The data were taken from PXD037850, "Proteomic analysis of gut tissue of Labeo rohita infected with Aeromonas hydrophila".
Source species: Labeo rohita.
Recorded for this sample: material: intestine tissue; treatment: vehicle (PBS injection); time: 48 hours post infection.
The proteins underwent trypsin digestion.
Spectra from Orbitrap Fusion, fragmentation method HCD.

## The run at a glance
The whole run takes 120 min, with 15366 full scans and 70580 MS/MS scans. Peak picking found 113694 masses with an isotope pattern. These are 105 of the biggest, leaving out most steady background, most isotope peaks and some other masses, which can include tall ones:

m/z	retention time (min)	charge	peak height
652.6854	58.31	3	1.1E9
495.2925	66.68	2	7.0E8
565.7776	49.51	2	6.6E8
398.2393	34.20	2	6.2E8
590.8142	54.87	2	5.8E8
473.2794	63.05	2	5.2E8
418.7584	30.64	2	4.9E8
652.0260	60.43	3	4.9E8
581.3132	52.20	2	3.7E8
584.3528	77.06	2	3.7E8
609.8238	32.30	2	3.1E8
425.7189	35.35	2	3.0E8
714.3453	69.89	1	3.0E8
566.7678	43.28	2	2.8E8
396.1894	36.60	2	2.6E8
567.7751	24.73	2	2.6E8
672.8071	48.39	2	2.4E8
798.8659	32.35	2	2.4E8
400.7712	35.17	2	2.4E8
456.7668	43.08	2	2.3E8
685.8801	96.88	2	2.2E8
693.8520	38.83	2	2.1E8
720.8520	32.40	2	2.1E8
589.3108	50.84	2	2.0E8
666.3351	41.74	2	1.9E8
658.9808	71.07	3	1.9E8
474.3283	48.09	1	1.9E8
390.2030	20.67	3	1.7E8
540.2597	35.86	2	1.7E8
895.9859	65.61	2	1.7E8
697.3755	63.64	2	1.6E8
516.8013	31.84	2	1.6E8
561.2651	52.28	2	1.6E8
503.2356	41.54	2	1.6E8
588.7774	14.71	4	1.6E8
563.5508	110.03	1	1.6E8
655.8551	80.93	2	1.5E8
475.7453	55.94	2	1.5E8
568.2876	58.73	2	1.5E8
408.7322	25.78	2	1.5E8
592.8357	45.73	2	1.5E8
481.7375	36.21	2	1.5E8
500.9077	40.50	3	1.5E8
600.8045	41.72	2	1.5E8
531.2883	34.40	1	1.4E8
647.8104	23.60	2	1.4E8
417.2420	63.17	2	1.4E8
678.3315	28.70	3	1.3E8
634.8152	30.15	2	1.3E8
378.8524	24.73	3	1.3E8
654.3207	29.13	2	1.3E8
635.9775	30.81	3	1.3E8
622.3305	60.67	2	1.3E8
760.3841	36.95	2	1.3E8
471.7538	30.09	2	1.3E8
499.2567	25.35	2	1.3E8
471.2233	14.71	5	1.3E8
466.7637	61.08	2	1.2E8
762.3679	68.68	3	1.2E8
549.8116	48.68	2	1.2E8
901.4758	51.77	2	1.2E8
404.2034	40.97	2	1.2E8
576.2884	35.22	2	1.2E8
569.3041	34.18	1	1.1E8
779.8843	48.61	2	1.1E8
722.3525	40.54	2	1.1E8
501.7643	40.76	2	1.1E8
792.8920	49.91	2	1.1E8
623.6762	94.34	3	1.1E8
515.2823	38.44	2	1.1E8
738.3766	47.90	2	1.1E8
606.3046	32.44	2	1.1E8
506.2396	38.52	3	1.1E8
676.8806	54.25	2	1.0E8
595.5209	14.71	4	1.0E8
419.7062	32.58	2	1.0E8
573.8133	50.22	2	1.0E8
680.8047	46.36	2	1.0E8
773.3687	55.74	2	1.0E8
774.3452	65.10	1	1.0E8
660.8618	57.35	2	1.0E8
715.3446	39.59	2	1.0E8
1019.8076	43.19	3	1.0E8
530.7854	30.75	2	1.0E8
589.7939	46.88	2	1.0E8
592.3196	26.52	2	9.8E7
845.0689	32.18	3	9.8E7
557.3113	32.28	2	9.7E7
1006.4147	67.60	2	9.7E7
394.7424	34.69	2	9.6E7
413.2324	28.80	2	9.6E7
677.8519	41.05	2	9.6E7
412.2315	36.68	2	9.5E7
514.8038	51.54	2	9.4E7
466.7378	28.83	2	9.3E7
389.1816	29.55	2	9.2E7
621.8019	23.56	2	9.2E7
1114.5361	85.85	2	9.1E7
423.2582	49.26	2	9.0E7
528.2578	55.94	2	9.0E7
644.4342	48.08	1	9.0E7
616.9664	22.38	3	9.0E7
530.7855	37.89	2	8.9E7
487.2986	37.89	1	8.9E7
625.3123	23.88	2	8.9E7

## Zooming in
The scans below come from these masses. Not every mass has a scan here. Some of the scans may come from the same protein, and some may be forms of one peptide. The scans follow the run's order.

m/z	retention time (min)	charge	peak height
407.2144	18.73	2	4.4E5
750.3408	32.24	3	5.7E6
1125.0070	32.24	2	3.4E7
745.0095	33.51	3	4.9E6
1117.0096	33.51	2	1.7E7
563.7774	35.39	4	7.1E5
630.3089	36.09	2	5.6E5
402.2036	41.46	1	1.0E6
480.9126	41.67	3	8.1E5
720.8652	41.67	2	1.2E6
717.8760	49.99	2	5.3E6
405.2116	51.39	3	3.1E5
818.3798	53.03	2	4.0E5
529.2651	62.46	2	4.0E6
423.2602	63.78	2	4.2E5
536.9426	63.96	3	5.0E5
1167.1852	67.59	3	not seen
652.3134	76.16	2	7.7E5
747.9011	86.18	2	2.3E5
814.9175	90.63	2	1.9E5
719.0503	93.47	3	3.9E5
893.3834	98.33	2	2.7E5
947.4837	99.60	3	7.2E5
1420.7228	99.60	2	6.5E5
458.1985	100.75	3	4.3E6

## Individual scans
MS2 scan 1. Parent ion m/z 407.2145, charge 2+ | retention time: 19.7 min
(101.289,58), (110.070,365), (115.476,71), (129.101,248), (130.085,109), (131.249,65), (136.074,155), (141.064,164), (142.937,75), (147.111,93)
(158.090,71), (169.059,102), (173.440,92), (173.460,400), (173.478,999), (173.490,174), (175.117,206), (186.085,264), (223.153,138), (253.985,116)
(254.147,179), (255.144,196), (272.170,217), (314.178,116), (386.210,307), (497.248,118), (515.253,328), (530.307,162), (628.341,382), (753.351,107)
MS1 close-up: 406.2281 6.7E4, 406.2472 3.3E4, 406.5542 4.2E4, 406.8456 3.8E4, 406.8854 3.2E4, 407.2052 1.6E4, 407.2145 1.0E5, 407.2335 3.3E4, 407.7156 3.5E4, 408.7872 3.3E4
Peak labels:
ion	m/z
a2	158.09
b2-NH3	169.06
y1	175.12
b2	186.09
y2-NH3	255.14
y2	272.17
y3	386.21
y4	515.25
y5	628.34
Sequence: ANIENPR
Assignment confidence: near certain, 99%

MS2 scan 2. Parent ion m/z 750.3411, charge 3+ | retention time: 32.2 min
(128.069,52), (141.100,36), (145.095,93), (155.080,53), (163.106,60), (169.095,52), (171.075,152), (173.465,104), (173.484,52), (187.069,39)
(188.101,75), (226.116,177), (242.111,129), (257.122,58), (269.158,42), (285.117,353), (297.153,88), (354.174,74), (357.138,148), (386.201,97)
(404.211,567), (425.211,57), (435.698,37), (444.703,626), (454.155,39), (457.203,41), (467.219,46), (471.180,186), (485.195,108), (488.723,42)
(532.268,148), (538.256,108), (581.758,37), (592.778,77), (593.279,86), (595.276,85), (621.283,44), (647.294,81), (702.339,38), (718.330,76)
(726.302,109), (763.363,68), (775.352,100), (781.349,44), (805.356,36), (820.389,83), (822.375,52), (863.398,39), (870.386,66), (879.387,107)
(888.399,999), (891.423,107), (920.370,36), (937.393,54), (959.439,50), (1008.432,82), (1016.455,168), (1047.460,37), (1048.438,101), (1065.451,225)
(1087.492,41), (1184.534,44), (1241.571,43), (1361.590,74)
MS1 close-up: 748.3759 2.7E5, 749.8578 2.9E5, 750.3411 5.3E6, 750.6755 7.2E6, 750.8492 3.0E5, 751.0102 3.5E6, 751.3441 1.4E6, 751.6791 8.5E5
Peak labels:
ion	m/z
a2	141.10
b2	169.10
y10^2	592.78
y10^2 13C	593.28
y11^2	621.28
b8	879.39
b9	1008.43
b10-H2O	1047.46
b10-NH3	1048.44
b10	1065.45
y10	1184.53
y11	1241.57
Sequence: APPSDWPQEGEIVFDGTEM(+15.99)K
Assignment confidence: very likely, 90%

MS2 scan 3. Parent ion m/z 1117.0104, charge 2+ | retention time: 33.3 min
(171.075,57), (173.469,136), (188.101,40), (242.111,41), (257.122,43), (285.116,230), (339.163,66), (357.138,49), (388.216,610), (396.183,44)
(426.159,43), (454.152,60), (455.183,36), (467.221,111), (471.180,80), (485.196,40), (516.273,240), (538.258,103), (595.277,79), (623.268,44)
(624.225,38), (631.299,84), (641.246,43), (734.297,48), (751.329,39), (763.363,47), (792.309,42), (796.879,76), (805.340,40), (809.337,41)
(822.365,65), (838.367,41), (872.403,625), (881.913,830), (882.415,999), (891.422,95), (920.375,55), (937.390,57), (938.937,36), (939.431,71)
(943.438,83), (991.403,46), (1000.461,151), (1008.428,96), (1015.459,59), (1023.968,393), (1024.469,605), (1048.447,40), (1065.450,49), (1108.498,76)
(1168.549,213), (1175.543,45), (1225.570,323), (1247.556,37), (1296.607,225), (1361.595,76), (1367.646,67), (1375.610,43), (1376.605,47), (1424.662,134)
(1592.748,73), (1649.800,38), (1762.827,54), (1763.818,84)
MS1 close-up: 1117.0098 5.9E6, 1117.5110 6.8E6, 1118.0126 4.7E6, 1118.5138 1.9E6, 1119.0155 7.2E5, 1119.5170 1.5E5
Relative to scan 2, the neutral mass is about 16.00 Da lighter. Shared peaks include that scan's b9 and b10. Shifted by that mass: that scan's y10 to 1168.55, y11 to 1225.57.
Peak labels:
ion	m/z
b7	751.33
y7-H2O	809.34
b9-NH3	991.40
b9	1008.43
y18-H2O^2	1023.97
y18-H2O^2 13C	1024.47
b10-NH3	1048.45
b10	1065.45
p-NH3^2	1108.50
y10	1168.55
y11	1225.57
Sequence: APPSDWPQEGEIVFDGTEMK
Assignment confidence: toss-up, 60%

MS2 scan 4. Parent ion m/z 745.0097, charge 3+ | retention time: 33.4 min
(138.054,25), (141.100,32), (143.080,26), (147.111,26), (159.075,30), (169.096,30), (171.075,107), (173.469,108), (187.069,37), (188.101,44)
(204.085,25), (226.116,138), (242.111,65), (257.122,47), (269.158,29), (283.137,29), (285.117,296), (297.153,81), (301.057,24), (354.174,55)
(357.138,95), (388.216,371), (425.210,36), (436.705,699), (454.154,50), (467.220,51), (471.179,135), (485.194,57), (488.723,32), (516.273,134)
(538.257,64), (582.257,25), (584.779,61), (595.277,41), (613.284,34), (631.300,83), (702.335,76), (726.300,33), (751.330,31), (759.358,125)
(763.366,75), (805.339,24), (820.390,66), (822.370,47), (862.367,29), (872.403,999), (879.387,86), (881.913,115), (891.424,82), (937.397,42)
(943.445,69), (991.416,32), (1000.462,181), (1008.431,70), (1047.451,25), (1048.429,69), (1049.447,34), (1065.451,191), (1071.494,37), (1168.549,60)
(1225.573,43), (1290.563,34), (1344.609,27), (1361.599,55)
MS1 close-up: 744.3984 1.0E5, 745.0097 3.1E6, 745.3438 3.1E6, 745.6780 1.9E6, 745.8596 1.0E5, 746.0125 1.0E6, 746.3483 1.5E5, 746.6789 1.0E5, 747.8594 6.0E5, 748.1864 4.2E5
Relative to scan 2, this peptide measures about 15.99 Da lighter. Recurring here: that scan's b2, b8, b9 and b10. Moved by the same mass, divided by the ion's charge: scan 2's y10 to 1168.55, y10^2 to 584.78, y11 to 1225.57, y11^2 to 613.28.
Peak labels:
ion	m/z
a2	141.10
y1	147.11
b2	169.10
y5^2	283.14
y10^2	584.78
y11^2	613.28
b7	751.33
b8-NH3	862.37
b8	879.39
b9-NH3	991.42
b9	1008.43
b10-H2O	1047.45
b10-NH3	1048.43
b10	1065.45
y10	1168.55
y11	1225.57
b12-NH3	1290.56
Sequence: APPSDWPQEGEIVFDGTEMK
Assignment confidence: very likely, 90%

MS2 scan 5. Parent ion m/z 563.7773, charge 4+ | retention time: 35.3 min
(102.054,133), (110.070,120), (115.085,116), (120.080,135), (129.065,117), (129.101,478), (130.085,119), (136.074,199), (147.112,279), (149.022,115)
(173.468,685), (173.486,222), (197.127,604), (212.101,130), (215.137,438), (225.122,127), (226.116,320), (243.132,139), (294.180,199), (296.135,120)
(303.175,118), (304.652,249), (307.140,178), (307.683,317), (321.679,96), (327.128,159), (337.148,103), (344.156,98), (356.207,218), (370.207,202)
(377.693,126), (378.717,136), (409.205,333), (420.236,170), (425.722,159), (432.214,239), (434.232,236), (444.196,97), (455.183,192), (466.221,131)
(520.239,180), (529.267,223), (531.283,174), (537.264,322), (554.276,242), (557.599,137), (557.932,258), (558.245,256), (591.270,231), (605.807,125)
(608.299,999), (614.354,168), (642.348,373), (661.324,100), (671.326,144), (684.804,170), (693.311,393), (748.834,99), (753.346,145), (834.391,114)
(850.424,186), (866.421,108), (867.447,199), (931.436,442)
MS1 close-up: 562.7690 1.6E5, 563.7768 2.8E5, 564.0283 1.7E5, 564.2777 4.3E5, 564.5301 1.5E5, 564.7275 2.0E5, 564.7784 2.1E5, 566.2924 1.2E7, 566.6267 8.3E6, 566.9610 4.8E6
Peak labels:
ion	m/z
imm. E	102.05
imm. H	110.07
y1-H2O	129.10
y1-NH3	130.09
imm. Y	136.07
y1	147.11
y2	307.14
b5^2	321.68
internal PND	327.13
b6^2	370.21
b7-NH3^2	425.72
b7^2	434.23
y3	444.20
internal QPND	455.18
y7^2	466.22
b4	529.27
y4	558.25
a5	614.35
b5	642.35
b11^2	661.32
y5	671.33
y11-NH3^2	684.80
y11^2	693.31
y12-NH3^2	748.83
y6	834.39
b7-NH3	850.42
b7	867.45
y7	931.44
Sequence: RKDELPQPNDQPYINHC(+57.02)K
Assignment confidence: near certain, 99%

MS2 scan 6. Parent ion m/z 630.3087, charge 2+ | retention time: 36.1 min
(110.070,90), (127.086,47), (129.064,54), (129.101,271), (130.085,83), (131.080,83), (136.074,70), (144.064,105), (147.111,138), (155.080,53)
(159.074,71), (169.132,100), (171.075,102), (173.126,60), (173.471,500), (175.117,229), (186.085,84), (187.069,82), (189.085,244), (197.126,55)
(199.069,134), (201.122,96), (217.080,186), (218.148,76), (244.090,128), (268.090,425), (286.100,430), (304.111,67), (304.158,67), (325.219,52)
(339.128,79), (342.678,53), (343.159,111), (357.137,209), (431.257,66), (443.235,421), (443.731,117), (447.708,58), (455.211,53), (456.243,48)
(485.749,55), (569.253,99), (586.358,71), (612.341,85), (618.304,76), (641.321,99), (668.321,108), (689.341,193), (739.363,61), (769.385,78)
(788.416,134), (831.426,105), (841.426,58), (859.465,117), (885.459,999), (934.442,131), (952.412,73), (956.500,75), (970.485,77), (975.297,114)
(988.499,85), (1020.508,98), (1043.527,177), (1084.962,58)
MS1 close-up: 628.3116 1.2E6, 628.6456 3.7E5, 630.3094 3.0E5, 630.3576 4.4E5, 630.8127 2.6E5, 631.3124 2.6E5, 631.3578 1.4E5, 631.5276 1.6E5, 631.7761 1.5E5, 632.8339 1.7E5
Peak labels:
ion	m/z
y1-H2O	129.10
y1-NH3	130.09
internal SA-CO	131.08
y1	147.11
internal SA	159.07
internal PV-CO	169.13
a2	189.09
internal PV	197.13
b2-H2O	199.07
y2-NH3	201.12
b2	217.08
y2	218.15
internal EN	244.09
b3-H2O	286.10
b3	304.11
internal ENV	343.16
b4-H2O	357.14
y4	431.26
y8^2	443.24
internal PVEE	455.21
internal PVEEN	569.25
internal PVEENV	668.32
y6	689.34
y8	885.46
y9	956.50
y10	1043.53
Sequence: DTSAPVEENVAK
Assignment confidence: near certain, 99%

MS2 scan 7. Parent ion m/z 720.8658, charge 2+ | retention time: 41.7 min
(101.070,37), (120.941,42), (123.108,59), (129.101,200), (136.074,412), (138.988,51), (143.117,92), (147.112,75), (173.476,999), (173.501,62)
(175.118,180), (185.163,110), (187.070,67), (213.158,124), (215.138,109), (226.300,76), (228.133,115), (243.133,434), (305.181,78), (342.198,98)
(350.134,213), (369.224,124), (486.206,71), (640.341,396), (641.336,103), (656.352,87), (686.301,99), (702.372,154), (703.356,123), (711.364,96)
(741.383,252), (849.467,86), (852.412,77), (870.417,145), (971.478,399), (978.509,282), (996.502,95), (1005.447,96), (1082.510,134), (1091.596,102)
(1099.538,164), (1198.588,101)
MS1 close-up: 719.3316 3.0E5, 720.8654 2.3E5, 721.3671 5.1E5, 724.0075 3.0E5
Peak labels:
ion	m/z
imm. Q	101.07
y1	175.12
a2	215.14
b2	243.13
b3	342.20
y3	369.22
y6	640.34
y7	741.38
y8-H2O	852.41
y8	870.42
y9	971.48
y10-NH3	1082.51
y10	1099.54
y11	1198.59
Sequence: LEVQTETPSSPPR
Assignment confidence: very likely, 90%

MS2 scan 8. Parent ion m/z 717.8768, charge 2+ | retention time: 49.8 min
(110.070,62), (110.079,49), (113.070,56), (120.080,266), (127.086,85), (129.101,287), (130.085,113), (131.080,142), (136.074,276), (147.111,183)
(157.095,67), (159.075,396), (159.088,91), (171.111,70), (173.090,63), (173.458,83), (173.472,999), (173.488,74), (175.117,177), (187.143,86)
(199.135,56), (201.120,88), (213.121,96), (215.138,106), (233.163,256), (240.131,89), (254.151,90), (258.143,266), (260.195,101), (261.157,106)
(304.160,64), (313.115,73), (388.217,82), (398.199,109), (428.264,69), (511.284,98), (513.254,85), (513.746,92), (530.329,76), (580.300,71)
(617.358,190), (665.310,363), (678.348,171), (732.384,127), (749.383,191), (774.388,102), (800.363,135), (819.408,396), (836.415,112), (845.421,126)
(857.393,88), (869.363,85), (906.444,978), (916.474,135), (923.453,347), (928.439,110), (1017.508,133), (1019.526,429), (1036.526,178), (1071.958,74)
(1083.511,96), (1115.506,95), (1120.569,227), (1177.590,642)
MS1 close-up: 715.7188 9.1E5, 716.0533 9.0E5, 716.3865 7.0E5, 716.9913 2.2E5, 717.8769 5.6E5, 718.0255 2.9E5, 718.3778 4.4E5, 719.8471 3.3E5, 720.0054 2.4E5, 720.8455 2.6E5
Peak labels:
ion	m/z
y1-H2O	129.10
y1-NH3	130.09
a2	131.08
y1	147.11
internal VG	157.10
b2	159.08
internal AV	171.11
internal TL-CO	187.14
internal LS	201.12
internal TL	215.14
b3-H2O	240.13
b3	258.14
y2	260.20
b5-H2O	398.20
b6-H2O	511.28
y5	530.33
y12-H2O^2	580.30
y6	617.36
y7	732.38
b9-H2O	800.36
y8	819.41
y9	906.44
y10	1019.53
y11	1120.57
y12	1177.59
Sequence: SAVGTLSSDSGNVIK
Assignment confidence: near certain, 99%

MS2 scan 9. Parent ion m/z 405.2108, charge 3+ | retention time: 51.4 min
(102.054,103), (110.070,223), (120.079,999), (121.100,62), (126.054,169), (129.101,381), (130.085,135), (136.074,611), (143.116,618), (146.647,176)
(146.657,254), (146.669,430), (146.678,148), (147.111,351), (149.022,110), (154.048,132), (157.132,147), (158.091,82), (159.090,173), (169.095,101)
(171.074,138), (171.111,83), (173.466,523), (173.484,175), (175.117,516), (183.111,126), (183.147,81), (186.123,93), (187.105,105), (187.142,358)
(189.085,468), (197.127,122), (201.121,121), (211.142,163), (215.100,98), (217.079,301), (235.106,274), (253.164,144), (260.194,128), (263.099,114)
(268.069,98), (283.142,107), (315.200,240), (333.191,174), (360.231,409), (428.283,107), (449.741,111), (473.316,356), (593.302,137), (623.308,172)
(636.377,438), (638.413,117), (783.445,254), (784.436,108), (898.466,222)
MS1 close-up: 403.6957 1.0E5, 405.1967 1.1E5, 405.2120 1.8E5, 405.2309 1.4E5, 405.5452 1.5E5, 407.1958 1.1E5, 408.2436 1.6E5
Peak labels:
ion	m/z
imm. E	102.05
imm. F	120.08
imm. Y	136.07
y1-NH3	158.09
y1	175.12
a2	189.09
b2	217.08
y3	360.23
y7^2	449.74
y4	473.32
y5	636.38
y6	783.45
y7	898.47
Sequence: SEVDFYLGKR
Assignment confidence: near certain, 99%

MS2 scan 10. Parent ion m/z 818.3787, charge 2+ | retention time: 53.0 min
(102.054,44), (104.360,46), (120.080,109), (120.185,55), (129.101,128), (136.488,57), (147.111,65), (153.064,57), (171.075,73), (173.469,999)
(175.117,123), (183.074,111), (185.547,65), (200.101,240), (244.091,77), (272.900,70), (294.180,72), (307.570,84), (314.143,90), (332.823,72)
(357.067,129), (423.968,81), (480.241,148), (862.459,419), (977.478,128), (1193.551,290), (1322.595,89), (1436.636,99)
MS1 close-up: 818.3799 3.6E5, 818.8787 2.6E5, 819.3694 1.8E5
Peak labels:
ion	m/z
imm. E	102.05
imm. F	120.08
y1-H2O	129.10
y1	147.11
b2-NH3	183.07
b2	200.10
internal NE	244.09
y2	294.18
b3	314.14
y4	480.24
y8	862.46
y9	977.48
y11	1193.55
y12	1322.60
y13	1436.64
Sequence: AQNESEDPSVVGEFK
Assignment confidence: near certain, 99%

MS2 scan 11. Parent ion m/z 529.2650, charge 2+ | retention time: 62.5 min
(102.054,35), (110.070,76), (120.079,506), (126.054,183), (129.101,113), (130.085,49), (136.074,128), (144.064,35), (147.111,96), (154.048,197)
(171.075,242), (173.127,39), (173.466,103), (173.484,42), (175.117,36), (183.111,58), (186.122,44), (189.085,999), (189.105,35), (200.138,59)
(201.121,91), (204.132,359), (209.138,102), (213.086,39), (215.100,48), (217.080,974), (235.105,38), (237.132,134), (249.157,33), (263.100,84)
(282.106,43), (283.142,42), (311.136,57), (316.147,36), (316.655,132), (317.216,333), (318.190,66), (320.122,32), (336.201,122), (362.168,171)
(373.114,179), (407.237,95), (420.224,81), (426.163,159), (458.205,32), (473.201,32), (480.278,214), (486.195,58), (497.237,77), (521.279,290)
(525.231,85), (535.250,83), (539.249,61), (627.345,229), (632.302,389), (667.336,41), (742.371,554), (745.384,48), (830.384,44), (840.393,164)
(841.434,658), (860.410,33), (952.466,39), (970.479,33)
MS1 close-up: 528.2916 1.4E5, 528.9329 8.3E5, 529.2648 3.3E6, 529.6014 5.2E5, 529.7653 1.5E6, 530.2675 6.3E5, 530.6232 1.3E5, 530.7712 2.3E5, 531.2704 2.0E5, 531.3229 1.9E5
Against scan 9, the neutral mass is about 156.10 Da lighter. The peaks in common include scan 9's b2. Shifted by that mass: scan 9's y3 to 204.13 (y2 here), y4 to 317.22 (y3 here), y5 to 480.28 (y4 here), y6 to 627.35 (y5 here), y7 to 742.37 (y6 here).
Peak labels:
ion	m/z
imm. E	102.05
imm. F	120.08
y1-H2O	129.10
y1-NH3	130.09
imm. Y	136.07
y1	147.11
y2-H2O	186.12
a2	189.09
y2	204.13
internal VD	215.10
b2	217.08
internal DF-CO	235.11
internal DF	263.10
internal FY-CO	283.14
internal FY	311.14
b3	316.15
y3	317.22
internal VDF	362.17
internal DFY	426.16
y4	480.28
internal VDFY	525.23
internal DFYL	539.25
y5	627.35
y6	742.37
y7	841.43
y8-H2O	952.47
y8	970.48
Sequence: SEVDFYLGK
Assignment confidence: near certain, 99%

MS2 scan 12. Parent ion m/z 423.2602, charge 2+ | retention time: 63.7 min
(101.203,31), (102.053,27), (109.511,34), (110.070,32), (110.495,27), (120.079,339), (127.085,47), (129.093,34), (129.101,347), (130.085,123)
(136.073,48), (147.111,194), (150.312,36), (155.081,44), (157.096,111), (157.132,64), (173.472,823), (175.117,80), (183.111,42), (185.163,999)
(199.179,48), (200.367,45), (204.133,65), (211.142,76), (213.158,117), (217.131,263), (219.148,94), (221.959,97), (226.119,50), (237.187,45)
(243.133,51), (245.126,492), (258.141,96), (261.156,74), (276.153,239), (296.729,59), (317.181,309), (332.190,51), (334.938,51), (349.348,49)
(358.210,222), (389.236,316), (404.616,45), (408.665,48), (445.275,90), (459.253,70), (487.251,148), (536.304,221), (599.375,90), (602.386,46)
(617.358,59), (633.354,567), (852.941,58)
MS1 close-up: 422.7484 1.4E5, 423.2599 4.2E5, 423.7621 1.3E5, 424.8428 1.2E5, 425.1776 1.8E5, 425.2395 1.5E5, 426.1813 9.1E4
Peak labels:
ion	m/z
imm. E	102.05
imm. F	120.08
y1-H2O	129.10
y1-NH3	130.09
y1	147.11
a2	185.16
b2	213.16
internal PF-CO	217.13
internal LE	243.13
internal PF	245.13
y2-H2O	258.14
internal FL	261.16
y2	276.15
y5^2	317.18
internal PFL	358.21
y3	389.24
internal PFLE	487.25
y4	536.30
y5	633.35
Sequence: LVPFLEK
Assignment confidence: very likely, 85%

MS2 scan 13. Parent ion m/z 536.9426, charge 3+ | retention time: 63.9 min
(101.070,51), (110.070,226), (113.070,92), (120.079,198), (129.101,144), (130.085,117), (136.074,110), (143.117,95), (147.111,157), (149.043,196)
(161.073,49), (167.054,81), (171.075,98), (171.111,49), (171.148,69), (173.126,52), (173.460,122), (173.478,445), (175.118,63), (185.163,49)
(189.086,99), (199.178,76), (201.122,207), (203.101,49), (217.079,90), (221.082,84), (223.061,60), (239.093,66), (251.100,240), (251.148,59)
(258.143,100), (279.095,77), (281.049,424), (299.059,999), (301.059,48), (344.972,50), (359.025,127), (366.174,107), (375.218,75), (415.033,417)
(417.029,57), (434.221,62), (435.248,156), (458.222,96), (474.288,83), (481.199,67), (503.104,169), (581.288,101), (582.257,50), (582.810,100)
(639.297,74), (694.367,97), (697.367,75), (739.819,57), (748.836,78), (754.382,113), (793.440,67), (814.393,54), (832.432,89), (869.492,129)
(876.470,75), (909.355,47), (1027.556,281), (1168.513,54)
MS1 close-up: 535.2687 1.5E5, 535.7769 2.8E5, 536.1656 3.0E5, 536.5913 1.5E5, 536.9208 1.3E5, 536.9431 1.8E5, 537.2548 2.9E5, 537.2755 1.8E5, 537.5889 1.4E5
Peak labels:
ion	m/z
imm. H	110.07
y1-H2O	129.10
y1-NH3	130.09
y1	147.11
a2	189.09
b2	217.08
y2-H2O	258.14
y3	375.22
y4	474.29
y10^2	582.81
y13^2	754.38
b8	909.36
y9	1027.56
Sequence: TDDIHPDDLLVVEK
Assignment confidence: near certain, 99%

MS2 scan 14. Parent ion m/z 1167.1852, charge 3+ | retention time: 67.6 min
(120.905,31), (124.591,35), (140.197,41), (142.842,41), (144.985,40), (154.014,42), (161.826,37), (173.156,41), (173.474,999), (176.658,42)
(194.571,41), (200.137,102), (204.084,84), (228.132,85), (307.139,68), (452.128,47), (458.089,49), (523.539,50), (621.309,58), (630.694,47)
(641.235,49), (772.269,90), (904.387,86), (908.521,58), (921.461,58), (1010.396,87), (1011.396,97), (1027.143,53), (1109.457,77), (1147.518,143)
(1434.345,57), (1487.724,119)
Peak labels: none made
Sequence: no peptide assigned

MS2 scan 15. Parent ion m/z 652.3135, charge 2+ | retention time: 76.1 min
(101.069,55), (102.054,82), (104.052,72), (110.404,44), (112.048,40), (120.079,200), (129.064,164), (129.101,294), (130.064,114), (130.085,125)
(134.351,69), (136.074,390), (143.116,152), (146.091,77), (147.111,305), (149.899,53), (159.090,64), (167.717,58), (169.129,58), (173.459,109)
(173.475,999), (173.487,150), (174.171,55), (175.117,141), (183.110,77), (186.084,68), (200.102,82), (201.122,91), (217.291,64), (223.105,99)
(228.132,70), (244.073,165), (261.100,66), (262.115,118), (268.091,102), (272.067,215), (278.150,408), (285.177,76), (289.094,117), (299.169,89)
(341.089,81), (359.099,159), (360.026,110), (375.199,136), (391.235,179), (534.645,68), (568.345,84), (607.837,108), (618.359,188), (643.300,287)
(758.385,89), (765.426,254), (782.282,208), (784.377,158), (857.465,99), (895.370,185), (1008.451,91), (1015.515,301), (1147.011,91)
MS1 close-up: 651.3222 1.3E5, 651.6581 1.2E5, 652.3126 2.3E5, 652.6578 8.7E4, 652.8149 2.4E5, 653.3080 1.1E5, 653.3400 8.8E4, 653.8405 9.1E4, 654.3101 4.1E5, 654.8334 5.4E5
Peak labels:
ion	m/z
a1	101.07
imm. M	104.05
imm. F	120.08
y1-H2O	129.10
y1-NH3	130.09
imm. Y	136.07
y1	147.11
internal NL	228.13
a2	261.10
internal FN	262.12
b2-NH3	272.07
y2	278.15
b2	289.09
b3-NH3	359.10
internal FNL	375.20
y3	391.24
y5	618.36
p-H2O^2	643.30
y6	765.43
b6-H2O	782.28
b7-H2O	895.37
b8-H2O	1008.45
y8	1015.52
Sequence: QC(+57.02)SYFNLIMK
Assignment confidence: near certain, 99%

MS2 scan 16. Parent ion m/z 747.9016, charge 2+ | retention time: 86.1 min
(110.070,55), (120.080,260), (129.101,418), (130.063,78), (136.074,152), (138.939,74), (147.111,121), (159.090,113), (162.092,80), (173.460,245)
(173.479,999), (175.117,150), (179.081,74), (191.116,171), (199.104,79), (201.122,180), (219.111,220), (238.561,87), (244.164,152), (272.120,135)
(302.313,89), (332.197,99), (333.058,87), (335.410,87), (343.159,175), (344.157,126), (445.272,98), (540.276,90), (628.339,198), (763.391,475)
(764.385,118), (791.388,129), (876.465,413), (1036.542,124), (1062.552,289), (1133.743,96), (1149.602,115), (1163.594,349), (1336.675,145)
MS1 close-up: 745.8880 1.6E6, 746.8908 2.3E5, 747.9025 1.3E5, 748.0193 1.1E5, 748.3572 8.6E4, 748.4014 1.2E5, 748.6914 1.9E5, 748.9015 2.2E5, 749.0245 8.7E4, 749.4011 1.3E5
Peak labels:
ion	m/z
imm. F	120.08
imm. W	159.09
y1	175.12
a2	191.12
b2	219.11
b3	332.20
y7	763.39
y8	876.47
y9	1062.55
y10	1163.59
Sequence: AFITWLSTGETIR
Assignment confidence: near certain, 99%

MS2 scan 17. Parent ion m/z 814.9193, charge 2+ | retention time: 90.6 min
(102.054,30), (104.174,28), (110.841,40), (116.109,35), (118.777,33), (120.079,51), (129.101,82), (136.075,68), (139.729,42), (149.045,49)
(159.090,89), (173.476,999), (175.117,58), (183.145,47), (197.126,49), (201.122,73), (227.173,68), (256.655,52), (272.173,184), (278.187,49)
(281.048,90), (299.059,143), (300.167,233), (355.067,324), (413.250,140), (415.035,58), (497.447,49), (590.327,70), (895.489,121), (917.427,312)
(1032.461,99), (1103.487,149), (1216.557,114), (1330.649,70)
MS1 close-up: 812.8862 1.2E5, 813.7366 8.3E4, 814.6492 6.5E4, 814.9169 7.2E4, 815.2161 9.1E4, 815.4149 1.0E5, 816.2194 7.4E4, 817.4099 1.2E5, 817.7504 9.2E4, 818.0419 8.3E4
Peak labels:
ion	m/z
imm. W	159.09
y1	175.12
a2	272.17
b2	300.17
b3	413.25
y6	590.33
y9	917.43
y10	1032.46
y11	1103.49
y12	1216.56
Sequence: WLLLADPDDLSSGAR
Assignment confidence: near certain, 99%

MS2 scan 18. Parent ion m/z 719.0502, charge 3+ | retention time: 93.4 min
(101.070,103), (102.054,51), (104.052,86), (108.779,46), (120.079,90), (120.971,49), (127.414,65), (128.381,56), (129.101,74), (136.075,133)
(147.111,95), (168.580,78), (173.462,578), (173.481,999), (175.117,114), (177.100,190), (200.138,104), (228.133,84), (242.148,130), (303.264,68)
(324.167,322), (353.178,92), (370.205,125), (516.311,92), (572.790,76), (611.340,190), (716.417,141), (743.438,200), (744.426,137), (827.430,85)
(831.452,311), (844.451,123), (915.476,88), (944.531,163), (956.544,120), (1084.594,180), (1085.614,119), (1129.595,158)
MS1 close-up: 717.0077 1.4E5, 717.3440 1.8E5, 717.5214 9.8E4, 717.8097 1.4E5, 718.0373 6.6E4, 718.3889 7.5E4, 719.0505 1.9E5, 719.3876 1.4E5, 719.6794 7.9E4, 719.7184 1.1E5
Peak labels:
ion	m/z
imm. Q	101.07
y1-H2O	129.10
y1	147.11
y2-H2O	200.14
b2	242.15
b3-NH3	353.18
b3	370.21
y5	516.31
b5	611.34
y7	716.42
b7	827.43
y8	831.45
y9	944.53
y11	1129.60
Sequence: LQQQITDAQNALDTVLNAAK
Assignment confidence: very likely, 90%

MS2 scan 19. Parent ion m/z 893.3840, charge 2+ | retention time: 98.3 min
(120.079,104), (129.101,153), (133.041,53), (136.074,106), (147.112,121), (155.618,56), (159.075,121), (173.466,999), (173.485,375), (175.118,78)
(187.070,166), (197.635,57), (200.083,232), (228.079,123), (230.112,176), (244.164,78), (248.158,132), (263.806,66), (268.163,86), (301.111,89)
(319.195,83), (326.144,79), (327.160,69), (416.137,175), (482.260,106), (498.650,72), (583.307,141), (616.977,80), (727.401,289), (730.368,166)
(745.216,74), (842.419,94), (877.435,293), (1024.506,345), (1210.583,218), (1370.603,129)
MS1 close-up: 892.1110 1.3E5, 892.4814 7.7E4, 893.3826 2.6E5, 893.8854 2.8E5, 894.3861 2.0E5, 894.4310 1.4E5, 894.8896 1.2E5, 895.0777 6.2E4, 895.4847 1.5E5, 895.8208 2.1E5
Peak labels:
ion	m/z
imm. F	120.08
y1-H2O	129.10
imm. C(cam)	133.04
imm. Y	136.07
y1	147.11
a2	159.08
b2	187.07
y2	248.16
b3	301.11
y3	319.20
b4	416.14
y4	482.26
y5	583.31
y6	730.37
b6-NH3	745.22
y7	877.44
y8	1024.51
y9	1210.58
y10	1370.60
Sequence: DANDC(+57.02)WFFFTYATK
Assignment confidence: near certain, 99%

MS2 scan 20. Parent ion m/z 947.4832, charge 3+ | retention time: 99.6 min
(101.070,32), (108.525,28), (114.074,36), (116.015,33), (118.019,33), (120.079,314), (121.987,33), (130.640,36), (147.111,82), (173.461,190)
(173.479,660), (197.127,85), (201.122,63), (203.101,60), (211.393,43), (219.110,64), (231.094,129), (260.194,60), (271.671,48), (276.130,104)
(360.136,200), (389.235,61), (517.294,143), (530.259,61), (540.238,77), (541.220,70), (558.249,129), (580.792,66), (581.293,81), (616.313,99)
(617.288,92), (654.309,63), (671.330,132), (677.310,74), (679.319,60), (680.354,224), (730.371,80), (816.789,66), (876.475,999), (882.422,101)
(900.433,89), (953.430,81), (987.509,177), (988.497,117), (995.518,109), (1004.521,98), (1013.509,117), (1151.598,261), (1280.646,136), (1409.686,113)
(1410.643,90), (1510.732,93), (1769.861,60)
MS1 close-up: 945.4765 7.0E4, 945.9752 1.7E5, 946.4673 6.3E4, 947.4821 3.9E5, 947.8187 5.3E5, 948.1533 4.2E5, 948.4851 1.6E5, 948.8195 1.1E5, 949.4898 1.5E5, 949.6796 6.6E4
Peak labels:
ion	m/z
imm. Q	101.07
imm. F	120.08
y1	147.11
internal PV	197.13
b2	201.12
internal TE-CO	203.10
internal FA	219.11
internal TE	231.09
y2	260.19
internal FQ	276.13
internal TEE	360.14
y3	389.24
y4	517.29
b5-H2O	540.24
b5-NH3	541.22
b5	558.25
internal PVYQE	617.29
b6-NH3	654.31
b6	671.33
y5	680.35
internal PVYQEL	730.37
y7	876.48
b8-H2O	882.42
b8	900.43
y8-NH3	987.51
y8	1004.52
b9	1013.51
y9	1151.60
y10	1280.65
y11	1409.69
y12	1510.73
Sequence: LSENNIQTIFAVTEEFQPVYQELK
Assignment confidence: near certain, 99%

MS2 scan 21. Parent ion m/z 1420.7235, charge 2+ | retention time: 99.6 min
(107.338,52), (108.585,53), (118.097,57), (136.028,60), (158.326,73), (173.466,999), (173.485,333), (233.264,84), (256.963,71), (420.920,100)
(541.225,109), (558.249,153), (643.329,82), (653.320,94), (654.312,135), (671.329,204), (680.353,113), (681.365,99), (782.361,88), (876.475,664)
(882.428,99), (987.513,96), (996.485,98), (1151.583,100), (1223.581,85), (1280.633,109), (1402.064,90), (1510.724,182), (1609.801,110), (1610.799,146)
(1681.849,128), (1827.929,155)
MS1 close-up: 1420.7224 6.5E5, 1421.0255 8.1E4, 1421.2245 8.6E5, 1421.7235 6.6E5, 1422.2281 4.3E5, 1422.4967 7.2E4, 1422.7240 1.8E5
The same neutral mass as scan 20, at another charge and at about the same time. Recurring here: scan 20's b5, b6, y5, y7, y9, y10 and y12.
Peak labels:
ion	m/z
b5-NH3	541.23
b5	558.25
b6-H2O	653.32
b6-NH3	654.31
b6	671.33
y5	680.35
b7-NH3	782.36
y7	876.48
b8-H2O	882.43
y8-NH3	987.51
b9-NH3	996.49
y9	1151.58
y10	1280.63
y12	1510.72
y13	1609.80
y13 13C	1610.80
y15	1827.93
Sequence: LSENNIQTIFAVTEEFQPVYQELK
Assignment confidence: very likely, 90%

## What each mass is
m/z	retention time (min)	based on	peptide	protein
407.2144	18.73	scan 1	ANIENPR	Integrin beta (A0ABQ8MYC6)
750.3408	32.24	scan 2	APPSDWPQEGEIVFDGTEM(+15.99)K	ATP-binding cassette sub-family C member 5 (A0A498ND13)
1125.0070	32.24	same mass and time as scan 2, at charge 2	APPSDWPQEGEIVFDGTEM(+15.99)K	ATP-binding cassette sub-family C member 5 (A0A498ND13)
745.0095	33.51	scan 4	APPSDWPQEGEIVFDGTEMK	ATP-binding cassette sub-family C member 5 (A0A498ND13)
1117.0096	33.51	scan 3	APPSDWPQEGEIVFDGTEMK (uncertain)	ATP-binding cassette sub-family C member 5 (A0A498ND13), if the peptide is right
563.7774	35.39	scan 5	RKDELPQPNDQPYINHC(+57.02)K	Integrin beta (A0ABQ8MYC6)
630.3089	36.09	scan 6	DTSAPVEENVAK	Transducin beta 2 (A0A498NA28)
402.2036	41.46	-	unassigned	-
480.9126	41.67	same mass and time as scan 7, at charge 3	LEVQTETPSSPPR	S phase cyclin A-associated in the endoplasmic reticulum isoform X1 (A0A498NDA3)
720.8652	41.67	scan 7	LEVQTETPSSPPR	S phase cyclin A-associated in the endoplasmic reticulum isoform X1 (A0A498NDA3)
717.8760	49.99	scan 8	SAVGTLSSDSGNVIK	Integrin beta (A0ABQ8MYC6)
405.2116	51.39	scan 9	SEVDFYLGKR	ATP-binding cassette sub-family C member 5 (A0A498ND13)
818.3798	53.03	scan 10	AQNESEDPSVVGEFK	Dysferlin (A0ABQ8MJ06)
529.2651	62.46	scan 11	SEVDFYLGK	ATP-binding cassette sub-family C member 5 (A0A498ND13)
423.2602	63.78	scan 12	LVPFLEK	S phase cyclin A-associated in the endoplasmic reticulum isoform X1 (A0A498NDA3)
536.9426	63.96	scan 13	TDDIHPDDLLVVEK	Dysferlin (A0ABQ8MJ06)
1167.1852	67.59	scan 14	unassigned	-
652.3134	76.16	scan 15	QC(+57.02)SYFNLIMK	Integrin beta (A0ABQ8MYC6)
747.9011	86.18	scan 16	AFITWLSTGETIR	Transducin beta 2 (A0A498NA28)
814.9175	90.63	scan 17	WLLLADPDDLSSGAR	Dysferlin (A0ABQ8MJ06)
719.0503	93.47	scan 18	LQQQITDAQNALDTVLNAAK	Transducin beta 2 (A0A498NA28)
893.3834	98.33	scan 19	DANDC(+57.02)WFFFTYATK	Integrin beta (A0ABQ8MYC6)
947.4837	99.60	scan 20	LSENNIQTIFAVTEEFQPVYQELK	Integrin beta (A0ABQ8MYC6)
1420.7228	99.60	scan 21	LSENNIQTIFAVTEEFQPVYQELK	Integrin beta (A0ABQ8MYC6)
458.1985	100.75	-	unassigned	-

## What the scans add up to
- Scans 1, 5, 8, 15, 19, 20 and 21: 6 peptides of Integrin beta (H4Q32_004420, A0ABQ8MYC6). These scans cover residues 65-71, 312-335, 341-355, 619-628, 630-647 and 650-663 of its 1016 residues.
- Scans 2, 4, 9 and 11: 3 peptides of ATP-binding cassette sub-family C member 5 (ROHU_017918, A0A498ND13). These scans cover residues 434-443 and 1600-1619 of its 1855 residues. Scan 3 may belong here too.
- Scans 6, 16 and 18: 3 peptides of Transducin beta 2 (ROHU_019954, A0A498NA28). These scans cover residues 40-51, 146-158 and 370-389 of its 390 residues.
- Scans 7 and 12: 2 peptides of S phase cyclin A-associated in the endoplasmic reticulum isoform X1 (ROHU_019883, A0A498NDA3). These scans cover residues 124-136 and 438-444 of its 1890 residues.
- Scans 10, 13 and 17: 3 peptides of Dysferlin (H4Q32_001697, A0ABQ8MJ06). These scans cover residues 493-507, 718-731 and 1768-1782 of its 2299 residues.